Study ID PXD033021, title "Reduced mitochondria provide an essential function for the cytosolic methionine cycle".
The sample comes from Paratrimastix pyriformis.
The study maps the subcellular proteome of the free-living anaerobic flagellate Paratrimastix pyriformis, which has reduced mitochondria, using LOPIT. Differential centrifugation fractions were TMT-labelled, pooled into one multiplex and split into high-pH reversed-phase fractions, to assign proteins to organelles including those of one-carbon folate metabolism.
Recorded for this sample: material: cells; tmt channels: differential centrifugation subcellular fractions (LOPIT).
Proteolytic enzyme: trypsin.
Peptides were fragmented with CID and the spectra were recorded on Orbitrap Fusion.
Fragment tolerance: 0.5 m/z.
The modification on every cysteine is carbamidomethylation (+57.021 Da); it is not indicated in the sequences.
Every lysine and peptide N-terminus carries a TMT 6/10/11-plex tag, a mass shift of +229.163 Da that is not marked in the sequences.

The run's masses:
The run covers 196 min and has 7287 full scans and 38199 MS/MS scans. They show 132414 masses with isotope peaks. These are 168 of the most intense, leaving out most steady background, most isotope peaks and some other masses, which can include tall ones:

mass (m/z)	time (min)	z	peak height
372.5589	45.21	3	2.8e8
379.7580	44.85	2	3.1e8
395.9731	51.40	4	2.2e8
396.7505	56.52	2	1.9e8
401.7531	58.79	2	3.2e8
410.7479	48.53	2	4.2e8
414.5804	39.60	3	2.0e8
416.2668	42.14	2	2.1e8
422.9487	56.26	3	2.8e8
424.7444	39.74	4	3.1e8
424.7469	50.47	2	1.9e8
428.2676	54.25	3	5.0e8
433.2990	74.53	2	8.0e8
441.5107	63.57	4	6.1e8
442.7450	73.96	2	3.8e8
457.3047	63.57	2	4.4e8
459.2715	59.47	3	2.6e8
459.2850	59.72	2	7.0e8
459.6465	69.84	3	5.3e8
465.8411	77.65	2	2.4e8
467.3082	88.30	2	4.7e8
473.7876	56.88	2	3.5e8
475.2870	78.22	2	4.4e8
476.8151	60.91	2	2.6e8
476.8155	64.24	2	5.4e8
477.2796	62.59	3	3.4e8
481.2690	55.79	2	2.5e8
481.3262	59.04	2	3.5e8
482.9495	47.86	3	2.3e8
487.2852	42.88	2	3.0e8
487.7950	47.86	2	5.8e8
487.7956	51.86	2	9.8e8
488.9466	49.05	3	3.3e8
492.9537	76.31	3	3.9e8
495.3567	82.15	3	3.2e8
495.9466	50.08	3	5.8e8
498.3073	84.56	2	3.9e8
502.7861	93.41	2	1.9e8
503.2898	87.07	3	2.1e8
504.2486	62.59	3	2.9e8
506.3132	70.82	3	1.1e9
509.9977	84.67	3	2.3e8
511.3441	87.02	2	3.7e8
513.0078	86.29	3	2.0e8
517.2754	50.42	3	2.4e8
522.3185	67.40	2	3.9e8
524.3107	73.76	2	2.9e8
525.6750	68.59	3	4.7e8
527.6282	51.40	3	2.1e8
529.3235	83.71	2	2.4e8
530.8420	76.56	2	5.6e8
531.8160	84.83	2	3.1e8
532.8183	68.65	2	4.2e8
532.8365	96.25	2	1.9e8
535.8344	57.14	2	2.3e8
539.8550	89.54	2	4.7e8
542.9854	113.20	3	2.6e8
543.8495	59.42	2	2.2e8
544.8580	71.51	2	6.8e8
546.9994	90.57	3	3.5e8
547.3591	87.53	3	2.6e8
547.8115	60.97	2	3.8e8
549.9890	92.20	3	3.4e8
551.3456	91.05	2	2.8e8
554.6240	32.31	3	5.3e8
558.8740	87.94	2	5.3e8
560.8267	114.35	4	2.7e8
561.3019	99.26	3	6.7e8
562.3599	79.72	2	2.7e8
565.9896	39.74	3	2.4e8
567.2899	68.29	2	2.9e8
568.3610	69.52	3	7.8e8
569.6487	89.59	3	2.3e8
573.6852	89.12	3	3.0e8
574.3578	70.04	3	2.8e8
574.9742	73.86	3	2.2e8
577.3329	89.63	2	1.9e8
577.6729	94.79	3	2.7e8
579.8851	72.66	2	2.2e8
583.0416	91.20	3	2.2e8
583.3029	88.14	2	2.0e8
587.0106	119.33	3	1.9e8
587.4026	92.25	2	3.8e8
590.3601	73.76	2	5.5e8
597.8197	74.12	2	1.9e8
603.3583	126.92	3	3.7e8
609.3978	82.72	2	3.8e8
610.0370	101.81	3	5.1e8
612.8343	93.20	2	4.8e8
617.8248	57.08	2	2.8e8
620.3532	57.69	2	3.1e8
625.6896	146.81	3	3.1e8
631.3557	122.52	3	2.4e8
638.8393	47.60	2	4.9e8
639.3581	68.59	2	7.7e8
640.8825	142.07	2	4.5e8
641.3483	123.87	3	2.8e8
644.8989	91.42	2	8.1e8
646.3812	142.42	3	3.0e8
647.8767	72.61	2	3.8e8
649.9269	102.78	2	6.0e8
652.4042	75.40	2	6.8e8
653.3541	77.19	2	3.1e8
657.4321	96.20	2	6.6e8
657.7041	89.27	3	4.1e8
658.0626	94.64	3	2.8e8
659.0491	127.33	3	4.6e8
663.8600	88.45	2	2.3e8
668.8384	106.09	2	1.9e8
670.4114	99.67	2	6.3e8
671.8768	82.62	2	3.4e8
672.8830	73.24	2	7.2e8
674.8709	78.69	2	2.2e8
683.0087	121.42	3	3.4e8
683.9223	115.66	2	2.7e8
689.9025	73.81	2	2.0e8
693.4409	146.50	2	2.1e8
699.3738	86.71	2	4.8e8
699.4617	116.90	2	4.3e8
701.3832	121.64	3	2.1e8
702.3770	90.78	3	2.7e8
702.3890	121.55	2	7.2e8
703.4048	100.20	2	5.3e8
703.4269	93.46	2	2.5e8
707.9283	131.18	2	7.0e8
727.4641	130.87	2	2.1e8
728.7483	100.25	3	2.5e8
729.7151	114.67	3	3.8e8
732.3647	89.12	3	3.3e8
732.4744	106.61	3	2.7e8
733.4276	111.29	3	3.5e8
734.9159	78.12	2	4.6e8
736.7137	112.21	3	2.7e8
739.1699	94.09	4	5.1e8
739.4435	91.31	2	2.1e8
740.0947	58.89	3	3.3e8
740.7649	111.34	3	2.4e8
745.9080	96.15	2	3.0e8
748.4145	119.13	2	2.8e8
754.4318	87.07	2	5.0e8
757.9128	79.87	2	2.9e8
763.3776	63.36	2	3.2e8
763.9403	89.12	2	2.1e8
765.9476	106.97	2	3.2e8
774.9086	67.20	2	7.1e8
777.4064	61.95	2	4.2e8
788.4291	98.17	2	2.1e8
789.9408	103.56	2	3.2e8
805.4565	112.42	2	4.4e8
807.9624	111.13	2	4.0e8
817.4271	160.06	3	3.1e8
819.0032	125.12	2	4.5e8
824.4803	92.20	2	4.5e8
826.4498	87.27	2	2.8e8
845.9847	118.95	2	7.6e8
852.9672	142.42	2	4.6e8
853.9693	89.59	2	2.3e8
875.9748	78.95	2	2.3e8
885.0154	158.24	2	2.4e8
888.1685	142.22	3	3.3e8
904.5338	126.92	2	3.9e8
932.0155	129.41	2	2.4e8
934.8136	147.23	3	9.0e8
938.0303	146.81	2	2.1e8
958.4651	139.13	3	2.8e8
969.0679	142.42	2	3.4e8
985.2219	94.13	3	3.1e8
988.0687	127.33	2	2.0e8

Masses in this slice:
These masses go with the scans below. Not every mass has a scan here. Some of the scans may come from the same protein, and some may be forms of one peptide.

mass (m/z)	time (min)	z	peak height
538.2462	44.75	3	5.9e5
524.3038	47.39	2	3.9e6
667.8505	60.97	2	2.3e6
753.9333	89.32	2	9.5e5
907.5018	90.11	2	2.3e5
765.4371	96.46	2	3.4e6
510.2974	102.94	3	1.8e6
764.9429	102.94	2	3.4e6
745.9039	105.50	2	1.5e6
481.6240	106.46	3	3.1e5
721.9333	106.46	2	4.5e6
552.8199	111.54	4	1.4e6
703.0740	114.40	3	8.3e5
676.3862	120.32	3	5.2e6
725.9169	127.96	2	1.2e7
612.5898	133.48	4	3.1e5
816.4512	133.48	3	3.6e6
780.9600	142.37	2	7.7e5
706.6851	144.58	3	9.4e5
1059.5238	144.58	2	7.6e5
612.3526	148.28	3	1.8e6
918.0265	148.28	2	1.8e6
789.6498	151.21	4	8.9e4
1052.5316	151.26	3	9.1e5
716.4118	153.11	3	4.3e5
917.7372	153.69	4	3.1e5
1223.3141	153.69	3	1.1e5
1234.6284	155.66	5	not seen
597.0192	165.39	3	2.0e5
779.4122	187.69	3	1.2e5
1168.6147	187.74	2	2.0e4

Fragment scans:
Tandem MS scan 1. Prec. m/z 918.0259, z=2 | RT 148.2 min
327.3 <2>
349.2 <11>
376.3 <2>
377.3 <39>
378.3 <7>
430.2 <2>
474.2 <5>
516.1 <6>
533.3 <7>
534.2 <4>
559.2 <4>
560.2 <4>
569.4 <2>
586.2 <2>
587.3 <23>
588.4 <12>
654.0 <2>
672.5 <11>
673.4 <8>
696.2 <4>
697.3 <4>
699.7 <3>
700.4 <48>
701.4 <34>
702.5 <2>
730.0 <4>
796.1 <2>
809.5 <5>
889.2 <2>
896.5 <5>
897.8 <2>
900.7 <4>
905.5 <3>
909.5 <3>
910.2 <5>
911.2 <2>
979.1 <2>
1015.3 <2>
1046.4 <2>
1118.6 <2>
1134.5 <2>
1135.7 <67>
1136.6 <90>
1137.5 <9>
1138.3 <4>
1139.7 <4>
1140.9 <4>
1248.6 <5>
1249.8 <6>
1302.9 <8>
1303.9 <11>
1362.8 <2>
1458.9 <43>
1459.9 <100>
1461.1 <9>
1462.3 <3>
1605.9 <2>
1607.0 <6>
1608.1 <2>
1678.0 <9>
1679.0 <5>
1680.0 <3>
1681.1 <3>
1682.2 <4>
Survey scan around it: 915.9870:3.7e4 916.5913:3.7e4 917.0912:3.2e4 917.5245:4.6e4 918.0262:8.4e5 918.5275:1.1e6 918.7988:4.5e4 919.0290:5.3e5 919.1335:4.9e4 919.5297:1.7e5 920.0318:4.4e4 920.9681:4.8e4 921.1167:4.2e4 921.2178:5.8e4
Best candidate: FPLIPQTLYPNFR, secure, 99%
Protein: Synapsin IIb (PAPYR_168, A0ABQ8UXV6)
Peaks accounted for:
ion	m/z
y(9)	1135.7
b(4)	700.4
y(12)	1458.9
b(1)	377.3
b(3)	587.3
a(4) or y(11)-H2O++	672.5
a(1)	349.2
b(9)	1302.9
y(4)	533.3
b(1) isotope	378.3
y(10)	1248.6
y(6)	809.5
b(2)	474.2
y(12)++	730.0
y(5)	696.2
b(8)	1139.7
b(3)-H2O	569.4
y(9)-NH3	1118.6

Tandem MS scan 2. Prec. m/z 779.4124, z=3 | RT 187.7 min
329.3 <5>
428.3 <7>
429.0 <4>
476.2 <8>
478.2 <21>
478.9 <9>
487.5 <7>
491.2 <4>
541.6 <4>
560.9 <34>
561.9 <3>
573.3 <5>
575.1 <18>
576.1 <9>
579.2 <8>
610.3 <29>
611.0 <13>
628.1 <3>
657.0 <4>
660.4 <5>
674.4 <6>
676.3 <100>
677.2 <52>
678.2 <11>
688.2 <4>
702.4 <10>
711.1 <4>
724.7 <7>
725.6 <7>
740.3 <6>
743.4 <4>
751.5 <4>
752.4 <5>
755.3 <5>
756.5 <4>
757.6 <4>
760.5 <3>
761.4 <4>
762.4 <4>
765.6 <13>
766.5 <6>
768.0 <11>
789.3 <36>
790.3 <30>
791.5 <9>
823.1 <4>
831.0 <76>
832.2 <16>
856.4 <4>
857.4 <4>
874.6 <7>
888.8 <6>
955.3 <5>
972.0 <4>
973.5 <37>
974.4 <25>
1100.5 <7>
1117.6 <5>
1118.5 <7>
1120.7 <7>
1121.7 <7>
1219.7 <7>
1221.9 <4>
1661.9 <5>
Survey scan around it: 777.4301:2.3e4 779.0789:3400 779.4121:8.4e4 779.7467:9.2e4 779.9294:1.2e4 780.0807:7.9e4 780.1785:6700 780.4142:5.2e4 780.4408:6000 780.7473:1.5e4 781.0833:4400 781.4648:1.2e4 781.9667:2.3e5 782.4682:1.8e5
Best candidate: DIDSLTVFVDNVLPCMLR, secure, 99%
Protein: Queuosine 5'-phosphate N-glycosylase/hydrolase (PAPYR_9233, A0ABQ8U8V3)
Peaks accounted for:
ion	m/z
y(5)	676.3
b(13)++	831.0
y(5) isotope	677.2
b(7)	973.5
y(6)	789.3
b(8)++	560.9
b(9)++	610.3
b(7) isotope	974.4
b(12)-H2O++	765.6
y(4)	579.2
b(8)	1120.7
y(9)-NH3	1100.5
b(9)	1219.7
b(4)	660.4
b(5)-H2O	755.3
y(9)	1117.6
b(3)	573.3
b(6)-H2O	856.4

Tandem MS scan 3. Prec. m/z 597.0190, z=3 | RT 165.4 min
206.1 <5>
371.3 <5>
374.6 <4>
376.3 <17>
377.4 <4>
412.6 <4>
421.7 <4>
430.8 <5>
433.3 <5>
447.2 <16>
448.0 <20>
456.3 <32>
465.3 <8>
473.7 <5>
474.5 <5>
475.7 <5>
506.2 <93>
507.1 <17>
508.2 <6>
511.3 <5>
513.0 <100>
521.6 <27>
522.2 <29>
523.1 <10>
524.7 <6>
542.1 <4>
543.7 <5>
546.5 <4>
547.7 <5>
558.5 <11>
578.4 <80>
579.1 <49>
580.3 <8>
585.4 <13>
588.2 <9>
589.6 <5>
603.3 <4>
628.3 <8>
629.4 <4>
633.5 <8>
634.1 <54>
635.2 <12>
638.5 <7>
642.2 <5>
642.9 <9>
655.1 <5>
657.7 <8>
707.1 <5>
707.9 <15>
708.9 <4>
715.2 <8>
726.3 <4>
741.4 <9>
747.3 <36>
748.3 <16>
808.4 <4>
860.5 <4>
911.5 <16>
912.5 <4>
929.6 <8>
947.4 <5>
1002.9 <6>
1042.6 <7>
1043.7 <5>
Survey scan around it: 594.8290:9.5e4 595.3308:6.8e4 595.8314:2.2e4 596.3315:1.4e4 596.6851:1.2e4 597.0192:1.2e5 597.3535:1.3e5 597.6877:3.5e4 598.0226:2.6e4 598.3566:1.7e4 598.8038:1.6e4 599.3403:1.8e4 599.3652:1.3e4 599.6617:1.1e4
Best candidate: LDAVLTSLLQPAYR, secure, 99%
Protein: Conserved oligomeric Golgi complex subunit 6 (PAPYR_7198, A0ABQ8UGU9)
Peaks accounted for:
ion	m/z
b(8)-H2O++	513.0
y(4)	506.2
b(9)++	578.4
y(5)	634.1
y(6)	747.3
b(7)-H2O++	456.3
b(8)++	522.2
y(4) isotope	507.1
b(7)-H2O	911.5
y(6) isotope	748.3
y(5) isotope	635.2
b(5)	741.4
b(10)++	642.9
b(7)++ or y(8)-H2O++	465.3
b(4)	628.3
b(7)	929.6
b(8)	1042.6
y(9)++	524.7
b(3)-H2O	511.3
b(8) isotope	1043.7
y(8)	947.4
y(7)++	430.8
b(4) isotope	629.4
b(7)-H2O isotope	912.5
y(7)	860.5

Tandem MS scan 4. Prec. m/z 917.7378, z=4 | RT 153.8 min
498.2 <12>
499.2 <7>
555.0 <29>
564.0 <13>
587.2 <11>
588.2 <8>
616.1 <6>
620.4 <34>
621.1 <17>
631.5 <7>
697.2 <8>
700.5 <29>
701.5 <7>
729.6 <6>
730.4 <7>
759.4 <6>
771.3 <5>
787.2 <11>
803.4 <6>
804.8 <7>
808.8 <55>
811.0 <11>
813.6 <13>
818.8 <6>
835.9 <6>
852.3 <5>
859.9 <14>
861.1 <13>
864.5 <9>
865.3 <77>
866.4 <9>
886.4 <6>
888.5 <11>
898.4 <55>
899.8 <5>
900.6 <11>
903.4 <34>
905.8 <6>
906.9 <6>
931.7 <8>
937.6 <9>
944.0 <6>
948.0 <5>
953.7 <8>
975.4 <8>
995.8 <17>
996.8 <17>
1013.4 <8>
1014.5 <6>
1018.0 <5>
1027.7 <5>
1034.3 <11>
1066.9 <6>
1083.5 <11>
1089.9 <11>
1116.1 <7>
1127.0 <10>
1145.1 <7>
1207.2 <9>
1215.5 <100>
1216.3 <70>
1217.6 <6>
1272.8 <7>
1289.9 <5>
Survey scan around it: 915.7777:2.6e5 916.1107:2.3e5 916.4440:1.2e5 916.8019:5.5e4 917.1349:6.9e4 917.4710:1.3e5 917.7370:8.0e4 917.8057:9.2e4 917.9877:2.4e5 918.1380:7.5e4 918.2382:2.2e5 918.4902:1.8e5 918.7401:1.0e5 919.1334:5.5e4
Best candidate: QDLNILSIIPTKPGETCALGLDYGACFSR, secure, 99%
Protein: Uncharacterized protein (PAPYR_2785, A0ABQ8UU95)
Peaks accounted for:
ion	m/z
y(20)++	1215.5
b(12)++	898.4
b(4)	700.5
b(7)-NH3	996.8
b(7)-H2O	995.8
b(5)	813.6
b(8)	1127.0
y(17)++	937.6
b(4) isotope	701.5
y(18)++	1116.1

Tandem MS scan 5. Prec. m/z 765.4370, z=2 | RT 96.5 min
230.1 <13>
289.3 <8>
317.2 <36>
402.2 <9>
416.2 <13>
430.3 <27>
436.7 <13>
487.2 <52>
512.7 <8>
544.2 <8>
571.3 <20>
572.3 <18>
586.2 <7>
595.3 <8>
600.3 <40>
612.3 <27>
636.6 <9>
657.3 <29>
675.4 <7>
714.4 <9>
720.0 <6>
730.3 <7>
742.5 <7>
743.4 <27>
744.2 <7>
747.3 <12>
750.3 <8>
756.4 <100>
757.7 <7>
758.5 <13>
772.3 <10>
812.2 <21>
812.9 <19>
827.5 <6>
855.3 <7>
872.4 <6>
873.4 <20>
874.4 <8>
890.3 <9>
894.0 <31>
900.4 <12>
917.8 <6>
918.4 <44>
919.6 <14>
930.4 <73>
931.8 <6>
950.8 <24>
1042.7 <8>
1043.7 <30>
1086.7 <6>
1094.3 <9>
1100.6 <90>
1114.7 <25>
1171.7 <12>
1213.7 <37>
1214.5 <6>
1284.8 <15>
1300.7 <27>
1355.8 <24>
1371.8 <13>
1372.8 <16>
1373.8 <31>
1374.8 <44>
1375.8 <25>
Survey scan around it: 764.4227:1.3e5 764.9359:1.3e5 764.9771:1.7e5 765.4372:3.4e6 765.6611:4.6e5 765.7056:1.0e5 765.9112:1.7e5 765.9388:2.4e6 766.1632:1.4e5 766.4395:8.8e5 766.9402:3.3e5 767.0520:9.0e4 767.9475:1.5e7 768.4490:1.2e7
Best candidate: SLGLGTCPVGLAR, secure, 99%
Protein: Nitroreductase family protein (PAPYR_8717, A0ABQ8UFL9)
Peaks accounted for:
ion	m/z
prec-H2O++	756.4
y(11)	1100.6
y(9)	930.4
b(3)	487.2
b(7)	918.4
b(4)	600.3
y(12)	1213.7
b(1)	317.2
y(10)	1043.7
b(5)	657.3
y(6)	612.3
b(2)	430.3
b(9)	1114.7
b(12)	1355.8
y(8)	873.4
b(11)	1284.8
b(7) isotope	919.6
y(4)	416.2
b(6)	758.5
b(7)-H2O	900.4
b(10)	1171.7
y(7)	772.3
a(2)	402.2
y(6)-NH3	595.3
a(1)	289.3
y(8) isotope	874.4
a(9)	1086.7
y(12) isotope	1214.5

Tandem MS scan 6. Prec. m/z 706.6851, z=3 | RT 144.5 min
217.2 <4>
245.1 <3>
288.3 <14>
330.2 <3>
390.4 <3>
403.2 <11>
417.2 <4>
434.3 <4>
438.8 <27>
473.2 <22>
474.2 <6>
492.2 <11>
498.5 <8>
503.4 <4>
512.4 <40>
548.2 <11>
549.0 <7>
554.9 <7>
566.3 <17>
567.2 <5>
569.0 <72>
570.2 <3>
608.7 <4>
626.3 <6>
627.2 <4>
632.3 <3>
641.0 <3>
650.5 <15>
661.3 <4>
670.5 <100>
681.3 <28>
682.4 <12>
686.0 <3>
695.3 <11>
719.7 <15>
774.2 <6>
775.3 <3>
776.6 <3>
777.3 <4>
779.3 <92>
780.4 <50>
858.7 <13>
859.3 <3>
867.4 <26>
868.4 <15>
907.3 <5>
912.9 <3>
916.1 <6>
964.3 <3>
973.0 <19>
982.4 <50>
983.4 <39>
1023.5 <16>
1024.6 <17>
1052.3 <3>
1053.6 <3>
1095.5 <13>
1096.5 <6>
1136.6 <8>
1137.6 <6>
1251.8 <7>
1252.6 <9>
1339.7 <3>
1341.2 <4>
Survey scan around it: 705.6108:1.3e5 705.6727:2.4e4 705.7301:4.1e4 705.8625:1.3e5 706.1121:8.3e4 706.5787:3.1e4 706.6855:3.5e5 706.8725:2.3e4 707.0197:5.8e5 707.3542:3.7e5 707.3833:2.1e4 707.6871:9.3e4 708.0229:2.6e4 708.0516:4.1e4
Best candidate: YVSAEPFIDWDYDIR, secure, 99%
Protein: Synapsin IIb (PAPYR_168, A0ABQ8UXV6)
Peaks accounted for:
ion	m/z
y(10)++	670.5
b(5)	779.3
b(8)++	569.0
b(5) isotope	780.4
y(7)	982.4
b(7)++	512.4
y(7) isotope	983.4
y(5)	681.3
b(6)++	438.8
y(6)	867.4
y(4)	566.3
b(7)	1023.5
y(6) isotope	868.4
b(10)++	719.7
y(2)	288.3
b(12)++	858.7
y(8)	1095.5
y(5) isotope	682.4
y(8)++ or y(4)-H2O	548.2
y(7)++ or b(2)	492.2
y(3)	403.2
b(8)	1136.6
y(8) isotope	1096.5
b(13)++	916.1
b(9)++	626.3
b(8) isotope	1137.6
y(4) isotope	567.2
y(6)++	434.3
y(10)-H2O++	661.3
b(7)-H2O++	503.4
y(10)	1339.7
b(4)-H2O	632.3

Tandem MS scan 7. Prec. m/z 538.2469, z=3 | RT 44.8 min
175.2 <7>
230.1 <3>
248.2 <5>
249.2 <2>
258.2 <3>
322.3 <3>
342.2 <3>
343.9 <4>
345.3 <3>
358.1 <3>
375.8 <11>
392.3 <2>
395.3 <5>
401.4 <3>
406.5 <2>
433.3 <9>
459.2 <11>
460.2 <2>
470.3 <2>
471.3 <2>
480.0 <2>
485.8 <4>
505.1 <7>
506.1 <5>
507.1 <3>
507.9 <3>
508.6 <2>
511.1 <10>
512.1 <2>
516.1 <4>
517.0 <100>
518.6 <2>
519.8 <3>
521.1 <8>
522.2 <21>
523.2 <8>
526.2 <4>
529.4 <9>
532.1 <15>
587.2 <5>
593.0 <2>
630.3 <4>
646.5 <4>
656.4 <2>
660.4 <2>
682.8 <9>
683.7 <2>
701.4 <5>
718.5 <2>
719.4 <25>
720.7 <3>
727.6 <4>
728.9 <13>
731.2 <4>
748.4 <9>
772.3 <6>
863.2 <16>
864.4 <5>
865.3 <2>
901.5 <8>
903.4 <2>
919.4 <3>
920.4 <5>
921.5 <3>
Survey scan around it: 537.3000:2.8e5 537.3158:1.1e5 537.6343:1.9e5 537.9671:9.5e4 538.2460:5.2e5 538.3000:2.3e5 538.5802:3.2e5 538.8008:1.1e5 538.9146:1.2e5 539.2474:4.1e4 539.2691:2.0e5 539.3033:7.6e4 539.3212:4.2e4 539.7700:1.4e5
Best candidate: YEPEDYQHM[Oxidation]R, secure, 99%
Protein: Synapsin IIb (PAPYR_168, A0ABQ8UXV6)
Peaks accounted for:
ion	m/z
b(2)	522.2
b(5)	863.2
y(3)	459.2
y(5)++	375.8
y(6)++	433.3
b(4)	748.4
b(2) isotope	523.2
y(1)	175.2
b(5) isotope	864.4
y(4)	587.2
b(8)++	646.5
y(2)	322.3
y(3) isotope	460.2

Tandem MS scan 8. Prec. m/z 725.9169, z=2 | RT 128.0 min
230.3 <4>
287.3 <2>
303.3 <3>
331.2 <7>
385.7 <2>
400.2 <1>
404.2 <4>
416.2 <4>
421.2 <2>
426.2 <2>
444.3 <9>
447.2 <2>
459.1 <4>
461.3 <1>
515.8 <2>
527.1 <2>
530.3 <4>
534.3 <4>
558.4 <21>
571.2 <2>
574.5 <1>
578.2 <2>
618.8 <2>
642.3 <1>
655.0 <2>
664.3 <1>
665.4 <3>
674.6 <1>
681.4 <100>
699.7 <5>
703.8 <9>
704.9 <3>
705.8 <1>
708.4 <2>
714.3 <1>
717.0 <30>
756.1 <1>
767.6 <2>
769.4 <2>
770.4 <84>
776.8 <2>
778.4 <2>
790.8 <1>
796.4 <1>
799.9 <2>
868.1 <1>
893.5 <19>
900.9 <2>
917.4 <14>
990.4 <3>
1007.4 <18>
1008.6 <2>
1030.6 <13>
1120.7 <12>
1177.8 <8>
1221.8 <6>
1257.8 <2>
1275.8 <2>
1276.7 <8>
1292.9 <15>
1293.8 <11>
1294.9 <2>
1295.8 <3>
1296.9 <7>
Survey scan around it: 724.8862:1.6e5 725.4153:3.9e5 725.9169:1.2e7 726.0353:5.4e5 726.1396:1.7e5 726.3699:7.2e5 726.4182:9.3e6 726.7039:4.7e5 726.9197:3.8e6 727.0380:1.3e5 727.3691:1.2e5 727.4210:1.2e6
Best candidate: TINPDFLFVR, secure, 99%
Protein: Synapsin IIb (PAPYR_168, A0ABQ8UXV6)
Peaks accounted for:
ion	m/z
y(5)	681.4
b(5)	770.4
prec-H2O++	717.0
b(3)	558.4
y(7)	893.5
y(8)	1007.4
b(6)	917.4
b(7)	1030.6
y(9)	1120.7
b(2)	444.3
b(9)	1276.7
b(1)	331.2
a(3)	530.3
a(2)	416.2
y(3)-NH3	404.2
y(4)	534.3
a(1)	303.3
y(8)-NH3	990.4
b(2)-H2O	426.2
y(8) isotope	1008.6

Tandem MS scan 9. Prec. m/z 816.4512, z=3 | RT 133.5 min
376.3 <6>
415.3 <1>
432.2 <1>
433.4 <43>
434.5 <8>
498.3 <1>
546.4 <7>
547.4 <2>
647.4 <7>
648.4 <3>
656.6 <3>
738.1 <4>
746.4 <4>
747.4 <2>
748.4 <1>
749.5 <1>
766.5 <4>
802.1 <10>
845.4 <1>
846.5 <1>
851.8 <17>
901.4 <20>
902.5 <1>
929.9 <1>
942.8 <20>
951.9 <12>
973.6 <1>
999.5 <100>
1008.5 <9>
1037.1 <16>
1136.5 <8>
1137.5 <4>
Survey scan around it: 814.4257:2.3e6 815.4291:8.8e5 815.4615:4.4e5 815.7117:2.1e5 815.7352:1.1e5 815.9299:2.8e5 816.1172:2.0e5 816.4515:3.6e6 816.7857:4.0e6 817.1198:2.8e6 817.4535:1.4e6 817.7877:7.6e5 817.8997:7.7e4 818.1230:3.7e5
Best candidate: AGVEFCDGAPQLGAVVTLGK, probable, 90%
Protein: DUF1349 domain-containing protein (PAPYR_1843, A0ABQ8URG3)
Peaks accounted for:
ion	m/z
y(2)	433.4
b(17)-H2O++	942.8
b(16)++	901.4
b(15)++	851.8
b(17)++	951.9
b(14)++	802.1
b(7)	1008.5
b(9)	1136.5
y(2) isotope	434.5
y(3)	546.4
y(1)	376.3
b(9) isotope	1137.5
b(13)++	766.5
y(5)	746.4
b(12)++	738.1
y(11)++	656.6
y(5) isotope	747.4
y(3) isotope	547.4

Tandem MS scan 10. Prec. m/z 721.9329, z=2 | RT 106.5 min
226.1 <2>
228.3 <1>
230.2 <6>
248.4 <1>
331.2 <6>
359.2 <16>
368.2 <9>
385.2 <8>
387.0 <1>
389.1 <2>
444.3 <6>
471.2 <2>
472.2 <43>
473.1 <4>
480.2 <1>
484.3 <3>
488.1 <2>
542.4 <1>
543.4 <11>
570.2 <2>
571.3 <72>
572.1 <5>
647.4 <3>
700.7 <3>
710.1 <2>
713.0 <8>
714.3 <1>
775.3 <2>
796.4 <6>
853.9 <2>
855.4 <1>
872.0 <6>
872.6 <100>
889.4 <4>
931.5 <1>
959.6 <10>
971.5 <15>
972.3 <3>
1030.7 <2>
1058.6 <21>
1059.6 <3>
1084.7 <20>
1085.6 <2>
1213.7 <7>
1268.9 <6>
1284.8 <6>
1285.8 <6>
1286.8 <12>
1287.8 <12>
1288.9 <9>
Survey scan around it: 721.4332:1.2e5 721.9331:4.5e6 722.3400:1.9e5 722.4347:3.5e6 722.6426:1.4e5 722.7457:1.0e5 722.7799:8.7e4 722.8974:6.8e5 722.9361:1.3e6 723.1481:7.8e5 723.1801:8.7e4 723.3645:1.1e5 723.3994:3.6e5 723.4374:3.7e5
Best candidate: ELVPQYVPLR, secure, 99%
Protein: Nitroreductase family protein (PAPYR_8717, A0ABQ8UFL9)
Peaks accounted for:
ion	m/z
y(7)	872.6
b(3)	571.3
b(2)	472.2
b(7)	1058.6
y(9)	1084.7
b(1)	359.2
y(8)	971.5
a(3)	543.4
b(6)	959.6
y(3)-NH3	368.2
prec-H2O++	713.0
y(3)	385.2
b(5)	796.4
a(1)	331.2
b(9)	1268.9
a(2)	444.3
b(3) isotope	572.1
b(2) isotope	473.1
y(4)	484.3
b(7) isotope	1059.6
y(5)	647.4
y(6)	775.3
a(7)	1030.7
y(9) isotope	1085.6

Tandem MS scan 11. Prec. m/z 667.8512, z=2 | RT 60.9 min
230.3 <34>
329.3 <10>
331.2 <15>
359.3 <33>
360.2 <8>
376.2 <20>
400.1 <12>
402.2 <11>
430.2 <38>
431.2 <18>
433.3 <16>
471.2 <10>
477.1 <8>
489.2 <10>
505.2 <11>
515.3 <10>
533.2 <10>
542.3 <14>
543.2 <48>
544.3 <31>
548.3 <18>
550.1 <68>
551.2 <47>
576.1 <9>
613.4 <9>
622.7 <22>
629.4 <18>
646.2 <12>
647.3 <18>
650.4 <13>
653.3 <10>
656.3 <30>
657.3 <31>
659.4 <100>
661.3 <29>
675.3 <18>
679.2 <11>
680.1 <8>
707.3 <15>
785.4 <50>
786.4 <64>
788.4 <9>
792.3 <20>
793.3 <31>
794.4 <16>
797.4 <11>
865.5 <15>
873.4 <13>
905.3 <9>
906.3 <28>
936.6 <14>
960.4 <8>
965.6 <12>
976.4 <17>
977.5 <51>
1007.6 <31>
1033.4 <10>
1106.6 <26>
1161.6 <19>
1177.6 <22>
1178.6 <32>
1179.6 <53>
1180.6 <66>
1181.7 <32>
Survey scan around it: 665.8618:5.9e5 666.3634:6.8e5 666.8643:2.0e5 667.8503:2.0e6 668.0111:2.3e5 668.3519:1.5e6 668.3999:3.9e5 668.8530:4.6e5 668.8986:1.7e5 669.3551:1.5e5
Best candidate: EAILESCQR, secure, 99%
Protein: Queuosine 5'-phosphate N-glycosylase/hydrolase (PAPYR_9233, A0ABQ8U8V3)
Peaks accounted for:
ion	m/z
y(4)	550.1
b(5)	785.4
b(3)	543.2
b(2)	430.2
b(1)	359.3
b(4)	656.3
y(6)	792.3
y(8)	976.4
a(1)	331.2
y(5)	679.2
a(2)	402.2
a(3)	515.3
y(7)	905.3
b(1) isotope	360.2

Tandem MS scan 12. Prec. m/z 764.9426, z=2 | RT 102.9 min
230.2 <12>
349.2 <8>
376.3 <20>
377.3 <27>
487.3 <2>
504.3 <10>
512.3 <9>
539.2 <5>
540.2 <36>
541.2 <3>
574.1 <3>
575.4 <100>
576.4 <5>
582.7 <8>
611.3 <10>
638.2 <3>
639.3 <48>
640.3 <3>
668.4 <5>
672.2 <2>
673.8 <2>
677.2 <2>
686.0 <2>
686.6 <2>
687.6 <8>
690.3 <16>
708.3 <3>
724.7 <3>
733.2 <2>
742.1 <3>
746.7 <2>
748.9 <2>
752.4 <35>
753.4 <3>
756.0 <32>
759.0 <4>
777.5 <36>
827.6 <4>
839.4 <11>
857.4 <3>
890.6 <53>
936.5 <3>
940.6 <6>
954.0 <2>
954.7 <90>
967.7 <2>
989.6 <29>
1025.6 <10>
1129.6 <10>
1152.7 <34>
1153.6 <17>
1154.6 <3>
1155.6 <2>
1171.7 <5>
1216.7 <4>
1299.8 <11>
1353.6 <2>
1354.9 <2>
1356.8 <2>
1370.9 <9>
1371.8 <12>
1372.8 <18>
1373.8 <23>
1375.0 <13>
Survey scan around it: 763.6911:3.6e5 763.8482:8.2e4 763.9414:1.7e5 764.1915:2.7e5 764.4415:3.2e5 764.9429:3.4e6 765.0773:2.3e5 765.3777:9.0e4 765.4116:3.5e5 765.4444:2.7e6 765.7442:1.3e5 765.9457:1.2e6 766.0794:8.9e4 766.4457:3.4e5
Best candidate: FYVLSDAQK, secure, 99%
Protein: Nitroreductase family protein (PAPYR_8717, A0ABQ8UFL9)
Peaks accounted for:
ion	m/z
y(3)	575.4
b(6)	954.7
y(6)	890.6
b(3)	639.3
b(2)	540.2
y(5)	777.5
b(4)	752.4
y(8)	1152.7
prec-H2O++	756.0
y(7)	989.6
b(1)	377.3
y(1)	376.3
y(4)	690.3
b(5)	839.4
b(7)	1025.6
a(3)	611.3
y(2)	504.3
a(2)	512.3
a(1)	349.2
y(3) isotope	576.4
b(4) isotope	753.4
b(2) isotope	541.2
b(3) isotope	640.3
b(6)-H2O	936.5

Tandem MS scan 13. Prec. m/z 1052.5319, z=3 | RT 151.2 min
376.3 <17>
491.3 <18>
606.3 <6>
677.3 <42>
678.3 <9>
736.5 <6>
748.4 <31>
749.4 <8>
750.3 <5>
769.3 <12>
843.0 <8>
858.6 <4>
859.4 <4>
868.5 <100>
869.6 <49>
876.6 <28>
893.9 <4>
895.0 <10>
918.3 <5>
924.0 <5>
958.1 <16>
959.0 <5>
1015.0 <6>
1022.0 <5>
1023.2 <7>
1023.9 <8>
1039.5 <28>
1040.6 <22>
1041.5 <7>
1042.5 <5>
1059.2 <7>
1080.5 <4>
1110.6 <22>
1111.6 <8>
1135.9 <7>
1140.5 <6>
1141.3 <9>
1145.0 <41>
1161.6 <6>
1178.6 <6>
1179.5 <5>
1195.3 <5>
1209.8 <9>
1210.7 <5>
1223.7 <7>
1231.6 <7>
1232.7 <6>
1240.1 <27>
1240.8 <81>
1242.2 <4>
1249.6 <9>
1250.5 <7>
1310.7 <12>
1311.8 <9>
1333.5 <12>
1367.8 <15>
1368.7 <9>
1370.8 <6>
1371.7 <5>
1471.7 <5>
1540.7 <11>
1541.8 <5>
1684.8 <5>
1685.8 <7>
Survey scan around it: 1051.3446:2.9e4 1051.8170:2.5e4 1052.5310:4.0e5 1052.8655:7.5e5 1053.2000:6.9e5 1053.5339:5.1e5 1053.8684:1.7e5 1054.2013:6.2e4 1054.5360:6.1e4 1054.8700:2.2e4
Best candidate: YGGVYVPDETGPGYTFLAYQAWDK, secure, 99%
Protein: Glycogen debranching enzyme (PAPYR_5993, A0ABQ8UKS1)
Peaks accounted for:
ion	m/z
b(6)	868.5
b(6) isotope	869.6
y(3)	677.3
y(18)++	1145.0
y(4)	748.4
y(6)	1039.5
y(5)	876.6
b(21)++	1240.1
y(7)	1110.6
y(6) isotope	1040.6
y(2)	491.3
y(1)	376.3
b(16)-H2O++	958.1
b(11)	1367.8
b(5)	769.3
b(22)++	1333.5
b(10)	1310.7
y(13)++	895.0
b(10) isotope	1311.8
b(11) isotope	1368.7
y(3) isotope	678.3
y(7) isotope	1111.6
b(17)++	1023.9
y(4) isotope	749.4
b(14)++	843.0
b(18)++	1059.2
y(8)	1223.7
b(19)++	1140.5
y(10)++	736.5
b(4)	606.3
y(9)	1370.8
y(10)	1471.7
y(9) isotope	1371.7
b(14)	1684.8
y(14)++	924.0
b(8)	1080.5
y(5)-NH3	859.4

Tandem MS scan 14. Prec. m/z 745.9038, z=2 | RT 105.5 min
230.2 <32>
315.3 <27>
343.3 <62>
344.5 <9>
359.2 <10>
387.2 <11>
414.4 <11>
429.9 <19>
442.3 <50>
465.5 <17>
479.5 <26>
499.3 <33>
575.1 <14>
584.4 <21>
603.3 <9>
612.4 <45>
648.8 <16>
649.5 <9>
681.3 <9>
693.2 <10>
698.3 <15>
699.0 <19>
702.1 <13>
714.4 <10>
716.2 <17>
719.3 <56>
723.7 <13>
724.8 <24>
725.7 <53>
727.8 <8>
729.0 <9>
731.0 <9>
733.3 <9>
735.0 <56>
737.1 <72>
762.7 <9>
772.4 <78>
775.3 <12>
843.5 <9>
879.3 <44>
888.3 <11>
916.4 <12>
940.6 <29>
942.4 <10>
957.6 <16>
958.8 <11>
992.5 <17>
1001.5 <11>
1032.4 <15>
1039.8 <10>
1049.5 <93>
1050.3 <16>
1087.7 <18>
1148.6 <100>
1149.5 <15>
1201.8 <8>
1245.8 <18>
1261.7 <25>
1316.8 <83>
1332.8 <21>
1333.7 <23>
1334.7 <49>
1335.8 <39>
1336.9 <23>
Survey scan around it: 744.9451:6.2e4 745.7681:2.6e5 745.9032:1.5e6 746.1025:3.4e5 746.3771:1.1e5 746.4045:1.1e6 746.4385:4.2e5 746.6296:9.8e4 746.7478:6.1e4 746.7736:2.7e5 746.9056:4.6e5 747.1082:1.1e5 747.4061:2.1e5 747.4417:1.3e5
Best candidate: LVGLCPAFNDR, secure, 99%
Protein: Queuosine 5'-phosphate N-glycosylase/hydrolase (PAPYR_9233, A0ABQ8U8V3)
Peaks accounted for:
ion	m/z
y(10)	1148.6
y(9)	1049.5
b(10)	1316.8
b(5)	772.4
prec-H2O++	737.1
b(1)	343.3
y(6)	719.3
b(2)	442.3
b(4)	612.4
y(7)	879.3
b(3)	499.3
b(7)	940.6
a(1)	315.3
a(4)	584.4
b(8)	1087.7
y(8)	992.5
y(9) isotope	1050.3
y(9)-NH3	1032.4
y(10) isotope	1149.5
y(3)-NH3	387.2
a(2)	414.4

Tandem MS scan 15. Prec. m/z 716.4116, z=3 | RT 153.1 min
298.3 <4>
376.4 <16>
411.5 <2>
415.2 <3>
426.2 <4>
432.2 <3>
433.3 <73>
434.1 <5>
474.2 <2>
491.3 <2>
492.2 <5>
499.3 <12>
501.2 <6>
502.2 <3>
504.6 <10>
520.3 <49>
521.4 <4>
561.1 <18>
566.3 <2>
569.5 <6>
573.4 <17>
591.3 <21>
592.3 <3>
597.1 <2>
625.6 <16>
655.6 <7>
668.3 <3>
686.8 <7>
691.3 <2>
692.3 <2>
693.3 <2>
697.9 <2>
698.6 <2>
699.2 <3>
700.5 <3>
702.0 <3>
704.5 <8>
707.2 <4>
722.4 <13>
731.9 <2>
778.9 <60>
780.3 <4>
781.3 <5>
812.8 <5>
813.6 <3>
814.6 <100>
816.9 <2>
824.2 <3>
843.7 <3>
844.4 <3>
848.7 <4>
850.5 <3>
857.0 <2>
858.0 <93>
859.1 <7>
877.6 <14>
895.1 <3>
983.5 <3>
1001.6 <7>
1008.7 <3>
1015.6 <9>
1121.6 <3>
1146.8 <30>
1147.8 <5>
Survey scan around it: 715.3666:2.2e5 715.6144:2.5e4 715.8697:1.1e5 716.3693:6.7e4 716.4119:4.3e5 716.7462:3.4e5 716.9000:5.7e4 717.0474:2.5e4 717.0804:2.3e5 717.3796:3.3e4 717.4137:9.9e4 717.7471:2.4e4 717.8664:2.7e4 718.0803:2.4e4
Best candidate: PIVELSFMPEALASGK, secure, 99%
Protein: Beta xylosidase-like protein A (Q27SS5)
Peaks accounted for:
ion	m/z
b(13)++	814.6
b(14)++	858.0
y(2)	433.3
b(12)++	778.9
y(3)	520.3
b(8)	1146.8
y(4)	591.3
y(4)-H2O	573.4
y(1)	376.4
b(15)-H2O++	877.6
b(11)++	722.4
b(7)	1015.6
y(5)	704.5
y(8)	1001.6
y(2) isotope	434.1
b(8) isotope	1147.8
y(4) isotope	592.3

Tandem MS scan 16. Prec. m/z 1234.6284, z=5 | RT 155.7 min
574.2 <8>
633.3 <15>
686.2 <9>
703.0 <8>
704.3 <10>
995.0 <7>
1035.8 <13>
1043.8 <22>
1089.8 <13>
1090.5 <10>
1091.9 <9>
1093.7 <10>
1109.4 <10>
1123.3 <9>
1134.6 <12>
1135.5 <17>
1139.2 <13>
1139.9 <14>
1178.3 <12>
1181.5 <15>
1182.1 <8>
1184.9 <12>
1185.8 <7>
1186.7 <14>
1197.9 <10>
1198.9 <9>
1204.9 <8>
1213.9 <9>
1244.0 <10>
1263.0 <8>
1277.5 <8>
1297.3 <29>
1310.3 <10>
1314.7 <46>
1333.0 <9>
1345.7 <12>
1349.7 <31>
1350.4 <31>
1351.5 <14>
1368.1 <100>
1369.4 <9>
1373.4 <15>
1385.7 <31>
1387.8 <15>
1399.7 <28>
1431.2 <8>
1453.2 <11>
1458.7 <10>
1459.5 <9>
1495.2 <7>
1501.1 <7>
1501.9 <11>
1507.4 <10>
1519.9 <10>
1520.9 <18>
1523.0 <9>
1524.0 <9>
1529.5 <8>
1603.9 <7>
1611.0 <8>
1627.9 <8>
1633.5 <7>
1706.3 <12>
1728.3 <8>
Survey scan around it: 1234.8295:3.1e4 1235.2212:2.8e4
Best candidate: unassigned

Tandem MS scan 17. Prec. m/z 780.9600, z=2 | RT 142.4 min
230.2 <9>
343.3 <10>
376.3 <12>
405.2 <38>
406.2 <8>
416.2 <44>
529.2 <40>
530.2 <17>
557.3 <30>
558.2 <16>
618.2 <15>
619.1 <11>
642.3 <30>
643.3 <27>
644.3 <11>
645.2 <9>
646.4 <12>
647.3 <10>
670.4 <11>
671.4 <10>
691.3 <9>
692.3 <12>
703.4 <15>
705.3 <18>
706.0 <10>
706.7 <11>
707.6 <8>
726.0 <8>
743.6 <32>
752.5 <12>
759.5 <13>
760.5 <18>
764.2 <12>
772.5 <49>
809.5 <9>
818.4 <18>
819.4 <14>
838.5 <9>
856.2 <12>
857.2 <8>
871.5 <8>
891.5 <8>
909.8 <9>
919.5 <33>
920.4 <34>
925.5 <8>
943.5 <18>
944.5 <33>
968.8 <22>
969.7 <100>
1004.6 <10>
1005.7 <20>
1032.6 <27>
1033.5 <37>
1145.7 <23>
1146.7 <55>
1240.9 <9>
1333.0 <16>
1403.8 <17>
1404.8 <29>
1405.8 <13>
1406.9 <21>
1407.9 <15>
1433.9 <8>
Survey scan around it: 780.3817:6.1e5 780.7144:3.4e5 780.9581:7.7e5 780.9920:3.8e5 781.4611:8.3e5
Best candidate: WLLTLSPAQFR, secure, 99%
Protein: Glycogen debranching enzyme (PAPYR_5993, A0ABQ8UKS1)
Peaks accounted for:
ion	m/z
b(1)	416.2
b(2)	529.2
y(8)	919.5
b(4)	743.6
b(3)	642.3
y(9)	1032.6
y(10)	1145.7
y(6)	705.3
y(7)	818.4
b(6)	943.5
b(2) isotope	530.2
y(5)	618.2
b(5)-H2O	838.5
b(6)-H2O	925.5

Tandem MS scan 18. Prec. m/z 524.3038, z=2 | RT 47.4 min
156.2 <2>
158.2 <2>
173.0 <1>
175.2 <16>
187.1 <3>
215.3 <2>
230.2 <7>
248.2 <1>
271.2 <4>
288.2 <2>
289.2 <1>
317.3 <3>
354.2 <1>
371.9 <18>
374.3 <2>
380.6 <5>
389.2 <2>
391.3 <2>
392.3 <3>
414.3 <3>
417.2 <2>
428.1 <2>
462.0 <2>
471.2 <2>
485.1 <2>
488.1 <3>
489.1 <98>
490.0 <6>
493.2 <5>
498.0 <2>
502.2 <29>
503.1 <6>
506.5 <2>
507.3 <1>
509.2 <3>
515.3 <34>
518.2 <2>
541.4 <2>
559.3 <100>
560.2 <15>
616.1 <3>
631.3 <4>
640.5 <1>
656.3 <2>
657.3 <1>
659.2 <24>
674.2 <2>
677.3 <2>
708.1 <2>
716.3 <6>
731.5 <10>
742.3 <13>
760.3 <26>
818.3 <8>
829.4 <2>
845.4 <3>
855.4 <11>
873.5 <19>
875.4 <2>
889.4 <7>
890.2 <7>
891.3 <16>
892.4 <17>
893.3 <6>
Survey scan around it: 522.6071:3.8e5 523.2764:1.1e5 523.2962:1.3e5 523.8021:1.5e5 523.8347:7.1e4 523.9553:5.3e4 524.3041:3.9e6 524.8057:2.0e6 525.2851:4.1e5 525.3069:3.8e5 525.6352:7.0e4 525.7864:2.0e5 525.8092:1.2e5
Best candidate: SGDAVTIR, secure, 99%
Protein: DUF1349 domain-containing protein (PAPYR_1843, A0ABQ8URG3)
Peaks accounted for:
ion	m/z
y(5)	559.3
b(3)	489.1
prec-H2O++	515.3
b(6)	760.3
b(5)	659.2
b(7)	873.5
y(1)	175.2
b(6)-H2O	742.3
b(7)-H2O	855.4
y(7)	731.5
b(3) isotope	490.0
a(5)	631.3
y(4)	488.1
a(7)	845.4
y(2)	288.2
y(3)	389.2

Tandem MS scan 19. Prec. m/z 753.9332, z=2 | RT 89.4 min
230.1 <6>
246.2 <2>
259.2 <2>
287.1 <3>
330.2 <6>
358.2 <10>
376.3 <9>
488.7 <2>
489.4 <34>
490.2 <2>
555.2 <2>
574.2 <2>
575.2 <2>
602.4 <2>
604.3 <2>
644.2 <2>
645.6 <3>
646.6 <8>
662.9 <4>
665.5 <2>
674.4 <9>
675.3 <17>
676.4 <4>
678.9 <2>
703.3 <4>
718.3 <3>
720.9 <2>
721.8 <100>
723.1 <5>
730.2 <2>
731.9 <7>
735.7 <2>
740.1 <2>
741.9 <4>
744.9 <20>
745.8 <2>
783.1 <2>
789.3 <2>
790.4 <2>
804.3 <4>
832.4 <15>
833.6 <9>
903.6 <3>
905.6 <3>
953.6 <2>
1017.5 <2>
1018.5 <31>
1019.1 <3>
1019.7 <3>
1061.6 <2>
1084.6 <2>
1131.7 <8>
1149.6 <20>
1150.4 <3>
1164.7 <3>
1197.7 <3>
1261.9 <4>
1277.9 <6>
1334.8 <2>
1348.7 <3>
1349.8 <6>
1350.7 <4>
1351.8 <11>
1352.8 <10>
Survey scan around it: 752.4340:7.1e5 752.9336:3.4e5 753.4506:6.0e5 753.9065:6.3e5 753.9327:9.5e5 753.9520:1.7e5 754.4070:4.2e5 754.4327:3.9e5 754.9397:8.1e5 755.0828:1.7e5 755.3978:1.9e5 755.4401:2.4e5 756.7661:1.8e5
Best candidate: GAPFTEADIK, secure, 99%
Protein: Cyclin-dependent kinase 10 (PAPYR_1176, A0ABQ8UZ20)
Peaks accounted for:
ion	m/z
y(2)	489.4
b(8)	1018.5
prec-H2O++	744.9
y(8)	1149.6
y(4)	675.3
b(6)	832.4
b(2)	358.2
y(1)	376.3
b(6) isotope	833.6
a(2)	330.2
y(4) isotope	676.4
b(5)	703.3
y(6)	905.6
b(7)	903.6
b(1)	287.1
y(8) isotope	1150.4
y(2) isotope	490.2
y(8)++	575.2
y(3)	604.3
a(4)	574.2
b(4)	602.4
a(1)	259.2

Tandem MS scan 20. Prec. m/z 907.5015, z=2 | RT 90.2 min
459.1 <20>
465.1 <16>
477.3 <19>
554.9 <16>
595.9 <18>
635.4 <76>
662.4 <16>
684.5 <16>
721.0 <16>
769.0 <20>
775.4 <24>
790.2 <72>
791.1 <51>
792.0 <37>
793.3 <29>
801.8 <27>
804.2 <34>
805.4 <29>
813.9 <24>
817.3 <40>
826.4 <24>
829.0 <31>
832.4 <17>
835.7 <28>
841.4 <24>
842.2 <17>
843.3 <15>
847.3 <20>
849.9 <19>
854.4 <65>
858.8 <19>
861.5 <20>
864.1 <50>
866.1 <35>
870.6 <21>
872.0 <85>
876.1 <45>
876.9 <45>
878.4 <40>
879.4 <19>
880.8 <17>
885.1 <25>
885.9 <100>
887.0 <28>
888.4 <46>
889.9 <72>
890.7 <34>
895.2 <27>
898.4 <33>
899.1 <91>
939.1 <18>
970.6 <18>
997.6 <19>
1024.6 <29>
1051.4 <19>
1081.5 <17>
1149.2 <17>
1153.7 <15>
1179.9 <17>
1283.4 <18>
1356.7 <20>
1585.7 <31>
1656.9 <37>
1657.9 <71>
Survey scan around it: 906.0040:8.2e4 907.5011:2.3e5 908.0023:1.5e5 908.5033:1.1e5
Best candidate: GATTTELFEGTTK, uncertain, 40%
Protein: Uncharacterized protein (PAPYR_8049, A0ABQ8UBJ9), if the peptide is right
Peaks accounted for:
ion	m/z
y(4)	635.4
prec-H2O++	898.4
y(7)	1024.6
b(3)	459.1
y(2)	477.3
y(8)	1153.7

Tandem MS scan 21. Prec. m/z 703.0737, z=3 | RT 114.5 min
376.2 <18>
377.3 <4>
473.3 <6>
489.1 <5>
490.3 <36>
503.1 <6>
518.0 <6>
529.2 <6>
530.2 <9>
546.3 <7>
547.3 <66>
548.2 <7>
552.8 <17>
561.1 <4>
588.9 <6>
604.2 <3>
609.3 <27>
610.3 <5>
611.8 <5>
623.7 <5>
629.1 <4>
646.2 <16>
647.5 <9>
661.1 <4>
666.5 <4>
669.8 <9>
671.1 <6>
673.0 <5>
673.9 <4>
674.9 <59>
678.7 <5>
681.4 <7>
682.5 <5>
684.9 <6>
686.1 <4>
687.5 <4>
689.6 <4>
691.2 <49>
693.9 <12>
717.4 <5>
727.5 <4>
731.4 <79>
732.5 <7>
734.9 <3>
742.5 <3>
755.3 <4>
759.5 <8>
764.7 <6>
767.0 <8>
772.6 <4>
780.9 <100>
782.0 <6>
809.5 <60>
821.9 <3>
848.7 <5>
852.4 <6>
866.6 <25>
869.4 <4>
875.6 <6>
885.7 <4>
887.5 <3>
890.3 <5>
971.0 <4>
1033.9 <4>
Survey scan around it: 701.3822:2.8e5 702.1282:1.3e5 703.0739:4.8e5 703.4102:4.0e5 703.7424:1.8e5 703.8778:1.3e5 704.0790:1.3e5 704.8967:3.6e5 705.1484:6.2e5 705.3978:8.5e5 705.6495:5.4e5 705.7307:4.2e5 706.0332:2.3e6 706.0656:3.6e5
Best candidate: QHADPNIVIMLVGNK, secure, 99%
Protein: Ras-related protein Rab-11B (PAPYR_5831, A0ABQ8UGR0)
Peaks accounted for:
ion	m/z
b(12)++	780.9
b(11)++	731.4
y(3)	547.3
b(13)++	809.5
b(10)++	674.9
y(2)	490.3
b(9)++	609.3
b(14)++ or y(14)-H2O++	866.6
y(1)	376.2
b(8)++	552.8
y(4)	646.2
y(3)-NH3	530.2
y(5)	759.5
b(4)	681.4
y(2)-NH3	473.3
y(1) isotope	377.3
y(5)-NH3	742.5

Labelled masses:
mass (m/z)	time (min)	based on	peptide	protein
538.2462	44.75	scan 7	YEPEDYQHM[Oxidation]R	Synapsin IIb (A0ABQ8UXV6)
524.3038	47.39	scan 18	SGDAVTIR	DUF1349 domain-containing protein (A0ABQ8URG3)
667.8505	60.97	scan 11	EAILESCQR	Queuosine 5'-phosphate N-glycosylase/hydrolase (A0ABQ8U8V3)
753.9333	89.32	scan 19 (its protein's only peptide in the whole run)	GAPFTEADIK	Cyclin-dependent kinase 10 (A0ABQ8UZ20) (rests on one peptide)
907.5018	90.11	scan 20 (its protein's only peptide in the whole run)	GATTTELFEGTTK (only a guess)	Uncharacterized protein (A0ABQ8UBJ9), if the peptide is right (rests on one peptide)
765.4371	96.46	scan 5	SLGLGTCPVGLAR	Nitroreductase family protein (A0ABQ8UFL9)
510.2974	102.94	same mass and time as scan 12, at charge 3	FYVLSDAQK	Nitroreductase family protein (A0ABQ8UFL9)
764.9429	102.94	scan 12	FYVLSDAQK	Nitroreductase family protein (A0ABQ8UFL9)
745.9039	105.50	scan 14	LVGLCPAFNDR	Queuosine 5'-phosphate N-glycosylase/hydrolase (A0ABQ8U8V3)
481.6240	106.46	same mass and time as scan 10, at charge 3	ELVPQYVPLR	Nitroreductase family protein (A0ABQ8UFL9)
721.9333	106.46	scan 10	ELVPQYVPLR	Nitroreductase family protein (A0ABQ8UFL9)
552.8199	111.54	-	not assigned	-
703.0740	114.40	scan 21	QHADPNIVIMLVGNK	Ras-related protein Rab-11B (A0ABQ8UGR0)
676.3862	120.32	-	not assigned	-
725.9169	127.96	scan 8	TINPDFLFVR	Synapsin IIb (A0ABQ8UXV6)
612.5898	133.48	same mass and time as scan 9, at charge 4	AGVEFCDGAPQLGAVVTLGK	DUF1349 domain-containing protein (A0ABQ8URG3)
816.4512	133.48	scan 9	AGVEFCDGAPQLGAVVTLGK	DUF1349 domain-containing protein (A0ABQ8URG3)
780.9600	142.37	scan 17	WLLTLSPAQFR	Glycogen debranching enzyme (A0ABQ8UKS1)
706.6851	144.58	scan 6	YVSAEPFIDWDYDIR	Synapsin IIb (A0ABQ8UXV6)
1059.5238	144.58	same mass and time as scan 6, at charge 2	YVSAEPFIDWDYDIR	Synapsin IIb (A0ABQ8UXV6)
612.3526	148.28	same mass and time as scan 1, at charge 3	FPLIPQTLYPNFR	Synapsin IIb (A0ABQ8UXV6)
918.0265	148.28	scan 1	FPLIPQTLYPNFR	Synapsin IIb (A0ABQ8UXV6)
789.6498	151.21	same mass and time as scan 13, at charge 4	YGGVYVPDETGPGYTFLAYQAWDK	Glycogen debranching enzyme (A0ABQ8UKS1)
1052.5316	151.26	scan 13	YGGVYVPDETGPGYTFLAYQAWDK	Glycogen debranching enzyme (A0ABQ8UKS1)
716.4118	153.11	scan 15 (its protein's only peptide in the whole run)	PIVELSFMPEALASGK	Beta xylosidase-like protein A (Q27SS5) (rests on one peptide)
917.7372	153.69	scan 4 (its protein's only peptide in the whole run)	QDLNILSIIPTKPGETCALGLDYGACFSR	Uncharacterized protein (A0ABQ8UU95) (rests on one peptide)
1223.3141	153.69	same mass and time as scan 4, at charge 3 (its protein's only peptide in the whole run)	QDLNILSIIPTKPGETCALGLDYGACFSR	Uncharacterized protein (A0ABQ8UU95) (rests on one peptide)
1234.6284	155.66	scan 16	not assigned	-
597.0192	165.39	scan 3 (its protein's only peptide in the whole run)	LDAVLTSLLQPAYR	Conserved oligomeric Golgi complex subunit 6 (A0ABQ8UGU9) (rests on one peptide)
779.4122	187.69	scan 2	DIDSLTVFVDNVLPCMLR	Queuosine 5'-phosphate N-glycosylase/hydrolase (A0ABQ8U8V3)
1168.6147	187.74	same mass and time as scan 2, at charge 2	DIDSLTVFVDNVLPCMLR	Queuosine 5'-phosphate N-glycosylase/hydrolase (A0ABQ8U8V3)

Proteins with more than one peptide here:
- Scans 1, 6, 7 and 8: 4 peptides of Synapsin IIb (PAPYR_168, A0ABQ8UXV6). These scans cover residues 71-80, 136-148, 193-207 and 289-298 of its 364 residues.
- Scans 2, 11 and 14: 3 peptides of Queuosine 5'-phosphate N-glycosylase/hydrolase (PAPYR_9233, A0ABQ8U8V3). These scans cover residues 5-13, 216-226 and 290-307 of its 393 residues.
- Scans 5, 10 and 12: 3 peptides of Nitroreductase family protein (PAPYR_8717, A0ABQ8UFL9). These scans cover residues 103-111, 178-190 and 195-204 of its 239 residues.
- Scans 9 and 18: 2 peptides of DUF1349 domain-containing protein (PAPYR_1843, A0ABQ8URG3). These scans cover residues 101-120 and 143-150 of its 205 residues.
- Scans 13 and 17: 2 peptides of Glycogen debranching enzyme (PAPYR_5993, A0ABQ8UKS1). These scans cover residues 267-301 of its 583 residues.